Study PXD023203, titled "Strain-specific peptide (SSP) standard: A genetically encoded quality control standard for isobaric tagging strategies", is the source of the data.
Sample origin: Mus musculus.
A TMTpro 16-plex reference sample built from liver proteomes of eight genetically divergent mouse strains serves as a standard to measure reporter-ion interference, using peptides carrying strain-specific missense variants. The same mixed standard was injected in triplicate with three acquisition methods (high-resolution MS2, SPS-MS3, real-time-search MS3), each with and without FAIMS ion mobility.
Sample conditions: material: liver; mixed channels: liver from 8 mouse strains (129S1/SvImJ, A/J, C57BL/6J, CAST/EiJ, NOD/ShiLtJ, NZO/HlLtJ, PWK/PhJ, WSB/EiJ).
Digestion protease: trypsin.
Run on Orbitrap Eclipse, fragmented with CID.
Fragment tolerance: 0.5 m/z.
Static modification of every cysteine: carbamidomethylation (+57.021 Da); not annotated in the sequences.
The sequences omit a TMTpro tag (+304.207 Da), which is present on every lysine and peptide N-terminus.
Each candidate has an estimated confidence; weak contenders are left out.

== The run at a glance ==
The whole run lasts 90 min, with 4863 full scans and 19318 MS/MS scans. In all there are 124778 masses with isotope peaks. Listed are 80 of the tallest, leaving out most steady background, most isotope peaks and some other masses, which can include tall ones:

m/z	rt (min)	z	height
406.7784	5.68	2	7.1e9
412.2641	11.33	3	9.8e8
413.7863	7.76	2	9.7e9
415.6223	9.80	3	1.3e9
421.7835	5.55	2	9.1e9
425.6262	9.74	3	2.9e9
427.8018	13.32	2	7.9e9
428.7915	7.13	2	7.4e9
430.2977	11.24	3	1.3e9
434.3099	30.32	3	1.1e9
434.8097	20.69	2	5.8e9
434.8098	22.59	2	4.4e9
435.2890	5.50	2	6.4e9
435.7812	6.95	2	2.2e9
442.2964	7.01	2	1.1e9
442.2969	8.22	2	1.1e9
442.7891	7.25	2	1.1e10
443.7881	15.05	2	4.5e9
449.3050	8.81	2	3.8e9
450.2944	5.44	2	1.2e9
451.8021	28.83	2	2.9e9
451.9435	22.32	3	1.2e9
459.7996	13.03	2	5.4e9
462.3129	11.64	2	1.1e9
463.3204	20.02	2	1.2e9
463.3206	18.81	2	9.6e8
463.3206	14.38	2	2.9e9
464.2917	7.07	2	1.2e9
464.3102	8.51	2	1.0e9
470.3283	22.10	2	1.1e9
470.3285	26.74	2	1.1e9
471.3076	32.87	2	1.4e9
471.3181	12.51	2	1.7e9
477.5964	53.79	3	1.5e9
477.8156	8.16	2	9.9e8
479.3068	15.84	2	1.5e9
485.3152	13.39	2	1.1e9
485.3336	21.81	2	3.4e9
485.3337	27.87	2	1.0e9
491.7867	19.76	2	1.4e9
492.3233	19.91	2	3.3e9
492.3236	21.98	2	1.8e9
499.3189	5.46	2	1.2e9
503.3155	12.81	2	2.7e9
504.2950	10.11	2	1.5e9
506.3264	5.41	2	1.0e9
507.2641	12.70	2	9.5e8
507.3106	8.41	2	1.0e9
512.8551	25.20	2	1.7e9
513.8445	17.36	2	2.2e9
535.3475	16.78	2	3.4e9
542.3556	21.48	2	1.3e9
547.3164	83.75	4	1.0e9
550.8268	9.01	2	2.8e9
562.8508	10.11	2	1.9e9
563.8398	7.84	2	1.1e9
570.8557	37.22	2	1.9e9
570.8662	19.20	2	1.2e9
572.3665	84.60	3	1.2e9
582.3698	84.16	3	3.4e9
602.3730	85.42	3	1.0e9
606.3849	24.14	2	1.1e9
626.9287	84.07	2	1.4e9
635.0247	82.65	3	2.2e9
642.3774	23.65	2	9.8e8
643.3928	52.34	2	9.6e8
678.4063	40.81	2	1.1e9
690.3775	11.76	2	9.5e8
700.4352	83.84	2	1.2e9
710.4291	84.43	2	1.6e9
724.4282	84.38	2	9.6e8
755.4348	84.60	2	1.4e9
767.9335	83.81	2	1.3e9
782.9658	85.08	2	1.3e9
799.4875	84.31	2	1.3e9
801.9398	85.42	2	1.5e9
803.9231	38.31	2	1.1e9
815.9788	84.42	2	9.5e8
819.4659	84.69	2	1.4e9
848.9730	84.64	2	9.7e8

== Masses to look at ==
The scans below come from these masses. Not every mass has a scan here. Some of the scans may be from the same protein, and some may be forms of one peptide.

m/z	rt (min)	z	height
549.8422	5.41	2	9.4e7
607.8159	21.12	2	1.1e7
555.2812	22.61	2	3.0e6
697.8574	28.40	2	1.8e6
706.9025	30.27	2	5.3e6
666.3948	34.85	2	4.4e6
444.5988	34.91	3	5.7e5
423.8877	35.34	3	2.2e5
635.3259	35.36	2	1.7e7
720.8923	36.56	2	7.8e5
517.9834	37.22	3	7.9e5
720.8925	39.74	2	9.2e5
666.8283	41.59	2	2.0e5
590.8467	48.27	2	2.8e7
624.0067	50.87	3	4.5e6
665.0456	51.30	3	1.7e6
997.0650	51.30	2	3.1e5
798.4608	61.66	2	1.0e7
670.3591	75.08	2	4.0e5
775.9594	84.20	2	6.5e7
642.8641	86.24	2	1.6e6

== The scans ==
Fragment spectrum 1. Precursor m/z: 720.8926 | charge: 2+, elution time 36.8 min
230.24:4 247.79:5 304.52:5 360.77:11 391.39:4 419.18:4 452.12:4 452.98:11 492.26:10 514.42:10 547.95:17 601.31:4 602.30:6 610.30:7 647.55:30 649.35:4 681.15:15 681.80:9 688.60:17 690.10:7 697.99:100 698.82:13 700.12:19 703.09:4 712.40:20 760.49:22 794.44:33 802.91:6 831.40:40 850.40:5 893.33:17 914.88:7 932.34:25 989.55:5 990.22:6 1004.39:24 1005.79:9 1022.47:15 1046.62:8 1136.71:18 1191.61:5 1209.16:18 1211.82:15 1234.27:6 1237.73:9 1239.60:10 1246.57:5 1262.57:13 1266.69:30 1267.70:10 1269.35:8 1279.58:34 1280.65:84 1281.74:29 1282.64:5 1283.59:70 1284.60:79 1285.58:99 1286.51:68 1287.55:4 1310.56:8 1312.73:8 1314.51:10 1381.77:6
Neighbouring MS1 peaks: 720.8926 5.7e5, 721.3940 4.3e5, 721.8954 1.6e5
Top candidate: NT(fo)VIATGGYGR (confidence 90%)
Protein: Succinate dehydrogenase [ubiquinone] flavoprotein subunit, mitochondrial (Sdha, Q8K2B3)
Peak annotations:
419.18  b1
452.12  y4
492.26  y5-NH3
610.30  y6
647.55  b3
681.15  y7
760.49  b4
794.44  y8
831.40  b5
893.33  y9
932.34  b6
989.55  b7
1004.39  y10-H2O
1022.47  y10
1046.62  b8
1191.61  b9-H2O
1266.69  b10
1267.70  b10 M+1

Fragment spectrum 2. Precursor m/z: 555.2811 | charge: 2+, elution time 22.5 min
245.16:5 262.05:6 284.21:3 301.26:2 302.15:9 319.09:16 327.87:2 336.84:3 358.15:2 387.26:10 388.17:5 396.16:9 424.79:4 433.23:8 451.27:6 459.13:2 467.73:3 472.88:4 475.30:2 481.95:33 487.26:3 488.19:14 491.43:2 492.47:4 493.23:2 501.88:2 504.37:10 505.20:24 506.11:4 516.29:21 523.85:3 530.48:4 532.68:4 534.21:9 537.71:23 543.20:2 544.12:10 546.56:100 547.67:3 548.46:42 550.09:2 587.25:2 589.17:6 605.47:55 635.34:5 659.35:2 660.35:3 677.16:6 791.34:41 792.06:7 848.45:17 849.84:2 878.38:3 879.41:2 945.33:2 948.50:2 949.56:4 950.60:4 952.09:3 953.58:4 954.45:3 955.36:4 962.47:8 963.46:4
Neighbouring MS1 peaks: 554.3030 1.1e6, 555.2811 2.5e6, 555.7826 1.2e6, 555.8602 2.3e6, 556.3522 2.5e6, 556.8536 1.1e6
Top candidate: QATWGNE (confidence 95%)
Protein: Glutathione S-transferase Mu 6 (Gstm6, O35660)
Peak annotations:
262.05  y2
302.15  y3-NH3
319.09  y3
433.23  b1
488.19  y4-NH3
504.37  b2
505.20  y4
506.11  y4 M+1
546.56  p-H2O²⁺
589.17  y5-NH3
605.47  b3
659.35  y6-H2O
791.34  b4
848.45  b5
962.47  b6
963.46  b6 M+1

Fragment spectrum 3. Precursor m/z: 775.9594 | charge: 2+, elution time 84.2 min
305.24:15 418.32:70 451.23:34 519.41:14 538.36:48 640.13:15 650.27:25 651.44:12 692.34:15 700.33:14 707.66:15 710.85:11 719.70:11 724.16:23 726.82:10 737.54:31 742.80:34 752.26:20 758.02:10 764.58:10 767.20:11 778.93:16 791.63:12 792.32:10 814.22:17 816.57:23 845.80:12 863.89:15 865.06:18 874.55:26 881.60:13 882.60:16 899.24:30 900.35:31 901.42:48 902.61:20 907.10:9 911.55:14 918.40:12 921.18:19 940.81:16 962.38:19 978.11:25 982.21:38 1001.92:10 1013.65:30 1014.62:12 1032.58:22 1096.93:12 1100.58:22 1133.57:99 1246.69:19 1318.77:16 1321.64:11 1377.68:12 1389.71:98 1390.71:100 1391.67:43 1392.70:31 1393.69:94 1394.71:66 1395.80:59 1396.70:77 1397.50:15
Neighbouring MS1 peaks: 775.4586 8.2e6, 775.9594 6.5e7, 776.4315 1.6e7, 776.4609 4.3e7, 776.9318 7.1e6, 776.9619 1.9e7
Top candidate: LTMSYLSK (confidence 99%)
Protein: Urocanate hydratase (Uroc1, Q8VC12)
Peak annotations:
418.32  b1
451.23  y1
519.41  b2
538.36  y2
650.27  b3
737.54  b4
767.20  p-H2O²⁺
814.22  y4
900.35  b5
901.42  y5
902.61  y5 M+1
1013.65  b6
1014.62  b6 M+1
1032.58  y6
1100.58  b7
1133.57  y7

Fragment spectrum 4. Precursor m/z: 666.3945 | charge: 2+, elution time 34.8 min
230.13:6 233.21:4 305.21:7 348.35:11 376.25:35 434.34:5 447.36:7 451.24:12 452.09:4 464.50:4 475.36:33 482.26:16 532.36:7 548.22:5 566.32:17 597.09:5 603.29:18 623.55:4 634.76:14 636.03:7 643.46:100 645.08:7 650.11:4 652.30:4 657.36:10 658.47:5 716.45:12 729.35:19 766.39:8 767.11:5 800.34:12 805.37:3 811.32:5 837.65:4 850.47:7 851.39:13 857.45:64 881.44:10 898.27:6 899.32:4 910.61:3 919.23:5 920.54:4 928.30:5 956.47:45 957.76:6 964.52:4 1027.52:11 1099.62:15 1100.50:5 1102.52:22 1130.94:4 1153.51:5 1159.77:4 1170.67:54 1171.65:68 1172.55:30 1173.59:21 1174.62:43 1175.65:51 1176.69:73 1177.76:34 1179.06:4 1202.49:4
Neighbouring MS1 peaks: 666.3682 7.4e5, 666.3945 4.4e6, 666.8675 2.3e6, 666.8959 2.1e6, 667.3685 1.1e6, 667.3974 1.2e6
Top candidate: AVGAYS(fo)K (confidence 90%)
Protein: Protease 1 (P15636, Achromobacter lyticus), a common contaminant
Peak annotations:
348.35  a1
376.25  b1
434.34  y1-NH3
447.36  a2
451.24  y1
452.09  y1 M+1
475.36  b2
532.36  b3
548.22  y2-H2O
566.32  y2
603.29  b4
657.36  p-H2O²⁺
729.35  y3
766.39  b5
800.34  y4
857.45  y5
881.44  b6
956.47  y6

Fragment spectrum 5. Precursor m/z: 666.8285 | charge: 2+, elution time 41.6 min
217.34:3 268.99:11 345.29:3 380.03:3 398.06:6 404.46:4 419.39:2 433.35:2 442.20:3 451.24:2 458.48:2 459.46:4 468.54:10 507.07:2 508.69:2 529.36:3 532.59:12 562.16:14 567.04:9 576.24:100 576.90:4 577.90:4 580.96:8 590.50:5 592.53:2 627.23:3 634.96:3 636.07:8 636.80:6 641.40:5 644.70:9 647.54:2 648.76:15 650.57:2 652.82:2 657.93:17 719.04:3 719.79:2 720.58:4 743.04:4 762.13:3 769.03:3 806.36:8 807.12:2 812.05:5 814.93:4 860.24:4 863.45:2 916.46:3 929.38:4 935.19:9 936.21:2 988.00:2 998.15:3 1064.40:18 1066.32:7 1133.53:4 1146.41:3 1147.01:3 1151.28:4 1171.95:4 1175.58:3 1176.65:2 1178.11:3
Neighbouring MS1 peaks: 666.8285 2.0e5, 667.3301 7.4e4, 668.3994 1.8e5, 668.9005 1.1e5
Top candidate: VSVESEESY (confidence 99%)
Protein: Sulfite oxidase, mitochondrial (Suox, Q8R086)
Peak annotations:
268.99  y2
380.03  y3-H2O
398.06  y3
562.16  a3
657.93  p-H2O²⁺
806.36  b5
929.38  y8
935.19  b6
936.21  b6 M+1
1064.40  b7
1133.53  b8-H2O

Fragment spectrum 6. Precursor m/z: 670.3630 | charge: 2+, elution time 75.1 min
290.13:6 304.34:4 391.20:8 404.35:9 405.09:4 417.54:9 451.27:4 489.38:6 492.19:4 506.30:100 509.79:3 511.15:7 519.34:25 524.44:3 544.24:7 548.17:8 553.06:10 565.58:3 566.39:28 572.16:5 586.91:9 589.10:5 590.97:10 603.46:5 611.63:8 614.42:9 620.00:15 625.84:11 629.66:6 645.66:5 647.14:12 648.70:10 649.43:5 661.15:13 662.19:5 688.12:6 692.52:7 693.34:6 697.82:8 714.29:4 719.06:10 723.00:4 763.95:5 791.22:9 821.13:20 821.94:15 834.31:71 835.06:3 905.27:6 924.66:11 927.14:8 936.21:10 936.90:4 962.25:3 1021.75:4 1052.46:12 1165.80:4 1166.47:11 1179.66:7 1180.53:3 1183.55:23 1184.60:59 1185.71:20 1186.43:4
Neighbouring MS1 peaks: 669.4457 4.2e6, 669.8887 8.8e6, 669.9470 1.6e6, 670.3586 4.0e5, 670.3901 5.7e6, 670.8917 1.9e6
Top candidate: VDEADAFLR (confidence 99%)
Protein: ATPase family AAA domain-containing protein 3A (Atad3a, Q925I1)
Peak annotations:
404.35  b1
506.30  y4
519.34  b2
661.15  p-H2O²⁺
821.13  y7
834.31  b5
905.27  b6
936.21  y8
1052.46  b7

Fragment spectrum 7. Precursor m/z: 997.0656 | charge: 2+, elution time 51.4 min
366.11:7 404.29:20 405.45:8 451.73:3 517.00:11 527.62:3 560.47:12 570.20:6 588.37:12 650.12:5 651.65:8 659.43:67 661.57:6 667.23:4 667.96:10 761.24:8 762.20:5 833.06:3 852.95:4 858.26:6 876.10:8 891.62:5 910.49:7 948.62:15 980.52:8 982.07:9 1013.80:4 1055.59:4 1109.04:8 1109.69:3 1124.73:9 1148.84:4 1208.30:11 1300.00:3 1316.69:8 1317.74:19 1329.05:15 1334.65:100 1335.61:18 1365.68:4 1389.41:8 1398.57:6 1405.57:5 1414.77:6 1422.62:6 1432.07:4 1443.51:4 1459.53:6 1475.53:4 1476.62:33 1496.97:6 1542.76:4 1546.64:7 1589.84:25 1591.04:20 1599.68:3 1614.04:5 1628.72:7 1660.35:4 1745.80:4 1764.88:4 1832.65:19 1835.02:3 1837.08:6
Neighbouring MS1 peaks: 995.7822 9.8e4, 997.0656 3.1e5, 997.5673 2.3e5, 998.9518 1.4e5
Top candidate: VLAAPQEESNAQK (confidence 99%)
Protein: Lipid droplet-associated hydrolase (Ldah, Q8BVA5)
Peak annotations:
404.29  b1
560.47  a3
588.37  b3
659.43  b4
667.96  y9²⁺
980.52  y6
1109.69  y7
1124.73  b8-H2O
1316.69  y9-H2O
1317.74  y9-NH3
1334.65  y9
1335.61  y9 M+1
1405.57  y10
1414.77  b11
1476.62  y11
1542.76  b12
1589.84  y12

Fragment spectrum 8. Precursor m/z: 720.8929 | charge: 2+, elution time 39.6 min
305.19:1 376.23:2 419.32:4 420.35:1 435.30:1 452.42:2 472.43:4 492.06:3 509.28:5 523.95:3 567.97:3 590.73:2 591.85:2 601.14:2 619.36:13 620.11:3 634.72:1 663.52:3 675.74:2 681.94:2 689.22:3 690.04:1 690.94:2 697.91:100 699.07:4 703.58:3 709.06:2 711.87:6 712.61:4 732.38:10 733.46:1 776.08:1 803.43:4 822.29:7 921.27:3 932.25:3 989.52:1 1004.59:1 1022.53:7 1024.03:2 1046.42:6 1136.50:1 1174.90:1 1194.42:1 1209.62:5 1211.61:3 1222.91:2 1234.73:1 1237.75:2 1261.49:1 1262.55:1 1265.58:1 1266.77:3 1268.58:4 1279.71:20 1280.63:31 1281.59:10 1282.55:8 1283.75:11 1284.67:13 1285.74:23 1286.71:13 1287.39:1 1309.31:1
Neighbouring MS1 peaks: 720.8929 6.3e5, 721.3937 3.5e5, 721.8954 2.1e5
Same precursor as scan 1, but 3 min later. A modification may sit on another residue here, which would move the fragments between the two sites. Shared peaks include that scan's b1, b8, b10 and y10.
Top candidate: NTVIAT(fo)GGYGR (confidence 90%)
Protein: Succinate dehydrogenase [ubiquinone] flavoprotein subunit, mitochondrial (Sdha, Q8K2B3)
Peak annotations:
419.32  b1
420.35  b1 M+1
509.28  y5
619.36  b3
711.87  p-H2O²⁺
732.38  b4
733.46  b4 M+1
803.43  b5
822.29  y8
1022.53  y10
1046.42  b8
1209.62  b9
1266.77  b10

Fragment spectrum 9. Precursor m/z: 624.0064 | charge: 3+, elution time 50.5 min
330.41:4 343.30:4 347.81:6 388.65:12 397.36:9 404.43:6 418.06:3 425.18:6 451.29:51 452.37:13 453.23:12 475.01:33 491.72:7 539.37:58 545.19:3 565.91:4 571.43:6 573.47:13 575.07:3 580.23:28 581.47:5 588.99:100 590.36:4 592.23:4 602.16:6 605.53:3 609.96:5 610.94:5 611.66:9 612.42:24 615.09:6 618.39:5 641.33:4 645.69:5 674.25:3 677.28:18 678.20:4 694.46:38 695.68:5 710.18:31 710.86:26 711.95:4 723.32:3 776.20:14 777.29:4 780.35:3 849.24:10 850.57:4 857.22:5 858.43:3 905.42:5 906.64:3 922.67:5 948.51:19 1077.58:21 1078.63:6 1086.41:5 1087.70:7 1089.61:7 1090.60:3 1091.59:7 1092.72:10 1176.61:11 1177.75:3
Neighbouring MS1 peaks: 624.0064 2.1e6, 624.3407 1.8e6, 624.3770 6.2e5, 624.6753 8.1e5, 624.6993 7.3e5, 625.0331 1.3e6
Top candidate: VGGT(fo)SDVEVNEK (confidence 50%) / VGGTS(fo)DVEVNEK (confidence 25%)
Protein: 60 kDa heat shock protein, mitochondrial (Hspd1, P63038), if the peptide is right
Peak annotations under the best match:
397.36  y4²⁺
404.43  b1
425.18  b6²⁺
451.29  y1
452.37  y1 M+1
475.01  b7²⁺
539.37  b8²⁺
588.99  b9²⁺
612.42  y8²⁺
677.28  y9²⁺ or y3-NH3
694.46  y3
710.18  b11²⁺
922.67  y5
948.51  b7
1077.58  b8
1078.63  b8 M+1
1176.61  b9
1177.75  b9 M+1

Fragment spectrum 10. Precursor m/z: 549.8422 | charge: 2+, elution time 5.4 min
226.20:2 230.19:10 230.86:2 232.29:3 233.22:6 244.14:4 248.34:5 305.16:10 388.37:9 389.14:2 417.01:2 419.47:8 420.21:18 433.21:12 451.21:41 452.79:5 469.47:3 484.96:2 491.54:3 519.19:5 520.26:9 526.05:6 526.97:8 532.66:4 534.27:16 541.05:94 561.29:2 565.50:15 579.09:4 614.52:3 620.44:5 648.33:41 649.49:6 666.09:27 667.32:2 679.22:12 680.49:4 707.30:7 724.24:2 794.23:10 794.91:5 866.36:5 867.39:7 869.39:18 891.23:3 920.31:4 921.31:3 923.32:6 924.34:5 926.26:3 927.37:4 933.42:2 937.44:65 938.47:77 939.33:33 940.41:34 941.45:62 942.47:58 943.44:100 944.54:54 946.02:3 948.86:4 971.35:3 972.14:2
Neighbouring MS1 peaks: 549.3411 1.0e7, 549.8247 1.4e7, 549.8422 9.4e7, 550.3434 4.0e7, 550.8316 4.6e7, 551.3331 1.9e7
Top candidate: no reliable match

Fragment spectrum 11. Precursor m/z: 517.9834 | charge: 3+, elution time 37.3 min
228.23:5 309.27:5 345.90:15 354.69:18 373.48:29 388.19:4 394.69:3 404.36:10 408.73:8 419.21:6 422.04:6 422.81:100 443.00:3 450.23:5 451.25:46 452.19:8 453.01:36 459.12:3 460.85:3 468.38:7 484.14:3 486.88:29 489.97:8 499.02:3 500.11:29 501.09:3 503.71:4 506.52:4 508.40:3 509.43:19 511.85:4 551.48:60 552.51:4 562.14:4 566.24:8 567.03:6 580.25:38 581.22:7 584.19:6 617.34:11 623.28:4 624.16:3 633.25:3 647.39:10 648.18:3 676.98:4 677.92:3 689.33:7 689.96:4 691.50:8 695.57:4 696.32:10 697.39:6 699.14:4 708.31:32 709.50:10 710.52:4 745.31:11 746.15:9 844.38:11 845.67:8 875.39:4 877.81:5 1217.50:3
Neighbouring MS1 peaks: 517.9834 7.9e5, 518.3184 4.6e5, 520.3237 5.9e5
Top candidate: AIQQVQEK (confidence 99%)
Protein: Nuclear mitotic apparatus protein 1 (Numa1, E9Q7G0)
Peak annotations:
354.69  y3²⁺
373.48  b4²⁺
404.36  y4²⁺
422.81  b5²⁺
451.25  y1
452.19  y1 M+1
468.38  y5²⁺
486.88  b6²⁺
551.48  b7²⁺
580.25  y2
581.22  y2 M+1
617.34  b3
708.31  y3
709.50  y3 M+1
745.31  b4
844.38  b5

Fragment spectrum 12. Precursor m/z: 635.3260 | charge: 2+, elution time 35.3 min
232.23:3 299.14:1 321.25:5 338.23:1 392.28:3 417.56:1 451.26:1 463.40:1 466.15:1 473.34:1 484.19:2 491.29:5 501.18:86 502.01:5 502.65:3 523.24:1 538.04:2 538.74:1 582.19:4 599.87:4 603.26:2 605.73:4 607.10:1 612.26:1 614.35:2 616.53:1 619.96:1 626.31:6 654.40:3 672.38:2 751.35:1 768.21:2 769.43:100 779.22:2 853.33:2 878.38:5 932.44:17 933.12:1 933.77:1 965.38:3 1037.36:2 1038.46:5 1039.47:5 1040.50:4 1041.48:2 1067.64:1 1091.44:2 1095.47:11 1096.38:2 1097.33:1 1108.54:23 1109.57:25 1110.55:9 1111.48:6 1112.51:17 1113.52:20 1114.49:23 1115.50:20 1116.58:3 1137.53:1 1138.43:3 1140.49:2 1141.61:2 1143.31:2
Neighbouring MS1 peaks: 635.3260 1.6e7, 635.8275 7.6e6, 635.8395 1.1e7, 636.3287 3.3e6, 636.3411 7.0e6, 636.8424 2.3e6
Top candidate: SVYDYYR (confidence 99%)
Protein: 2-Hydroxyacid oxidase 1 (Hao1, Q9WU19)
Peak annotations:
392.28  b1
484.19  y3-NH3
491.29  b2
501.18  y3
502.01  y3 M+1
654.40  b3
769.43  b4
779.22  y5
878.38  y6
932.44  b5
1095.47  b6
1096.38  b6 M+1

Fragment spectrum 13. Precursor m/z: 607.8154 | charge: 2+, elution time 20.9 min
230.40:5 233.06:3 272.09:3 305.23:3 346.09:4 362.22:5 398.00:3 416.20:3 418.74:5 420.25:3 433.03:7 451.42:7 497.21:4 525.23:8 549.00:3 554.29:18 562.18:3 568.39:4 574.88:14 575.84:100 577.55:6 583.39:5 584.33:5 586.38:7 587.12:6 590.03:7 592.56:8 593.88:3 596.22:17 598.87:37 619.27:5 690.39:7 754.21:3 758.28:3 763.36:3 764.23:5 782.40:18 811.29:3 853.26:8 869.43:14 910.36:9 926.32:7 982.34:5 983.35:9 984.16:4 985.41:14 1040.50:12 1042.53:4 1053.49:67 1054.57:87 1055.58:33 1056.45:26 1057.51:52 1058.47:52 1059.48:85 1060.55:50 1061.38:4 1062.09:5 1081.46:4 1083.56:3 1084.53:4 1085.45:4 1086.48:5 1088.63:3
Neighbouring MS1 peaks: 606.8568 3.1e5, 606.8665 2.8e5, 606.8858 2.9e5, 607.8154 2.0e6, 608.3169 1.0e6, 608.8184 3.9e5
Top candidate: GYAWSGGGR (confidence 90%)
Protein: Sulfite oxidase, mitochondrial (Suox, Q8R086)
Peak annotations:
272.09  y3-NH3
346.09  y4
362.22  b1
433.03  y5
497.21  a2
525.23  b2
596.22  b3
598.87  p-H2O²⁺
619.27  y6
764.23  b4-H2O
782.40  b4
853.26  y8
869.43  b5
926.32  b6
983.35  b7
984.16  b7 M+1
1040.50  b8

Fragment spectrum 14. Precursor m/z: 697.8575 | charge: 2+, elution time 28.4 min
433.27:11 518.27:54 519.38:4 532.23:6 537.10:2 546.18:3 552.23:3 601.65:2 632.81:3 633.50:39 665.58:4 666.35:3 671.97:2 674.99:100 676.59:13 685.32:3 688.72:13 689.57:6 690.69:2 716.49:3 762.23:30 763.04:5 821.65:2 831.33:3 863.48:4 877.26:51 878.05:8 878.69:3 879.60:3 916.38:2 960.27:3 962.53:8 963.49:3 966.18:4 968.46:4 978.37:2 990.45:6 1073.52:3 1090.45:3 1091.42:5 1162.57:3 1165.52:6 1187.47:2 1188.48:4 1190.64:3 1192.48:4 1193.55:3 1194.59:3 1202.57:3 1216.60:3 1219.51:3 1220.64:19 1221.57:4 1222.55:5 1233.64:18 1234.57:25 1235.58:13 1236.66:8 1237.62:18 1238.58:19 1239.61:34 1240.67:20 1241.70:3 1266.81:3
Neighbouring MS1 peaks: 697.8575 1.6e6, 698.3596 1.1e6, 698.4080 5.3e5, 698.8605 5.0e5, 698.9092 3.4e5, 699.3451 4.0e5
Top candidate: QVS(fo)DDLTER (confidence 85%)
Protein: Prohibitin 1 (Phb1, P67778)
Peak annotations:
433.27  b1
518.27  y4
519.38  y4 M+1
532.23  b2
633.50  y5
688.72  p-H2O²⁺
762.23  b4
763.04  b4 M+1
863.48  y7
877.26  b5
962.53  y8
963.49  y8 M+1
990.45  b6
1073.52  b7-H2O
1091.42  b7
1202.57  b8-H2O
1220.64  b8
1221.57  b8 M+1

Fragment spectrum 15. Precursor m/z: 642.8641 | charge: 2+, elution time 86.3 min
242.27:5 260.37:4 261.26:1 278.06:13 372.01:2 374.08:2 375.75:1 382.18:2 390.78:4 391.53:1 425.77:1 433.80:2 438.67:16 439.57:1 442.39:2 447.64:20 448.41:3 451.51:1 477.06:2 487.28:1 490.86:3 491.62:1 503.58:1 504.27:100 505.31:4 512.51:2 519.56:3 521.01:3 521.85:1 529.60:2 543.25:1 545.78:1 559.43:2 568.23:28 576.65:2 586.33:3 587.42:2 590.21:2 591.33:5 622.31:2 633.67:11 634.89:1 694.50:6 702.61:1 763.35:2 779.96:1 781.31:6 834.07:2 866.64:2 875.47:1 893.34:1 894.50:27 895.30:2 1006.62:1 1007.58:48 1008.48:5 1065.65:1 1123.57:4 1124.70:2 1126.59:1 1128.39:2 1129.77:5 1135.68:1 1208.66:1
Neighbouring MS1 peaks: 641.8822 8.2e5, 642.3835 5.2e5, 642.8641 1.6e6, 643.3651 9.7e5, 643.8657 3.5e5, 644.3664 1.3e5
Top candidate: EFLSLLQM (confidence 99%)
Protein: Cytochrome P450 2A12 (Cyp2a12, P56593)
Peak annotations:
278.06  y2
374.08  y3-NH3
504.27  y4
505.31  y4 M+1
591.33  y5
633.67  p-H2O²⁺
694.50  b3
763.35  b4-H2O
781.31  b4
894.50  b5
1007.58  b6
1008.48  b6 M+1

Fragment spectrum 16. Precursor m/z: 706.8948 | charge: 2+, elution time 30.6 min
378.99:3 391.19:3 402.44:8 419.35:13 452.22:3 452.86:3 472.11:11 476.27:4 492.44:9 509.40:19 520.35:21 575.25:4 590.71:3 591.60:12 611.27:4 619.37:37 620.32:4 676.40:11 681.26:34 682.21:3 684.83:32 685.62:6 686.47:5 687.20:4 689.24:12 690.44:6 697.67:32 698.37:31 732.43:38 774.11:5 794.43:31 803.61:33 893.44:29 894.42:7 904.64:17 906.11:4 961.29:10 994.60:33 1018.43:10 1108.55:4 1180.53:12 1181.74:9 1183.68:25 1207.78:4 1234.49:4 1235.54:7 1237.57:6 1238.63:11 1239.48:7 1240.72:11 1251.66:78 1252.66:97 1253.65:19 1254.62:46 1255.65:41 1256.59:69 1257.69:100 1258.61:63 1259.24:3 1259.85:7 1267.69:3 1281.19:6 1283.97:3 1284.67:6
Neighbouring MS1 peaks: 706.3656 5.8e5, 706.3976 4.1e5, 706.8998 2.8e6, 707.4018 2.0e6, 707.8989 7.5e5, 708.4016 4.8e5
Against scan 1, this peptide measures about 28.00 Da lighter. The peaks in common include scan 1's b1, y4, y7, y8 and y9. Moved by the same mass: that scan's b3 to 619.37, b4 to 732.43, b5 to 803.61, b6 to 904.64, b10 to 1238.63.
Top candidate: NTVIATGGYGR (confidence 99%)
Protein: Succinate dehydrogenase [ubiquinone] flavoprotein subunit, mitochondrial (Sdha, Q8K2B3)
Peak annotations:
419.35  b1
452.22  y4
492.44  a2
509.40  y5
520.35  b2
619.37  b3
620.32  b3 M+1
681.26  y7
682.21  y7 M+1
697.67  p-H2O²⁺
732.43  b4
794.43  y8
803.61  b5
893.44  y9
894.42  y9 M+1
904.64  b6
994.60  y10
1181.74  b9
1238.63  b10
1239.48  b10 M+1

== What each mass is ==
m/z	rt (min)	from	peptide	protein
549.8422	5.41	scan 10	no label	-
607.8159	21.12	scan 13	GYAWSGGGR	Suox
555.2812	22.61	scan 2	QATWGNE	Gstm6
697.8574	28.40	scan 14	QVS(fo)DDLTER	Phb1
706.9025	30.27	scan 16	NTVIATGGYGR	Sdha
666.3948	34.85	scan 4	AVGAYS(fo)K	Protease 1 (P15636) of Achromobacter lyticus, a contaminant
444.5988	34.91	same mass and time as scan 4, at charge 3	AVGAYS(fo)K	Protease 1 (P15636) of Achromobacter lyticus, a contaminant
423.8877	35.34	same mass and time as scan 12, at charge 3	SVYDYYR	Hao1
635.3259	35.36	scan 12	SVYDYYR	Hao1
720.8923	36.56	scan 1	NT(fo)VIATGGYGR	Sdha
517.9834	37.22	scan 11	AIQQVQEK	Numa1
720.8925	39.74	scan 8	NTVIAT(fo)GGYGR	Sdha
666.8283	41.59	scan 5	VSVESEESY	Suox
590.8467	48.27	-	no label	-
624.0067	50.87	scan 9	VGGT(fo)SDVEVNEK (uncertain)	Hspd1, if the peptide is right
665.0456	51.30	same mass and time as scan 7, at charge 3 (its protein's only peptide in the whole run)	VLAAPQEESNAQK	Ldah (rests on one peptide)
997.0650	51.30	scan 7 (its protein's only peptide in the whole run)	VLAAPQEESNAQK	Ldah (rests on one peptide)
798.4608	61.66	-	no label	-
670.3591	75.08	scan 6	VDEADAFLR	Atad3a
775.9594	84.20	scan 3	LTMSYLSK	Uroc1
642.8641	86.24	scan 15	EFLSLLQM	Cyp2a12

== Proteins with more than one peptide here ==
- Scans 5 and 13: 2 peptides of Sulfite oxidase, mitochondrial (Suox, Q8R086). These scans cover residues 385-393 and 448-456 of its 546 residues.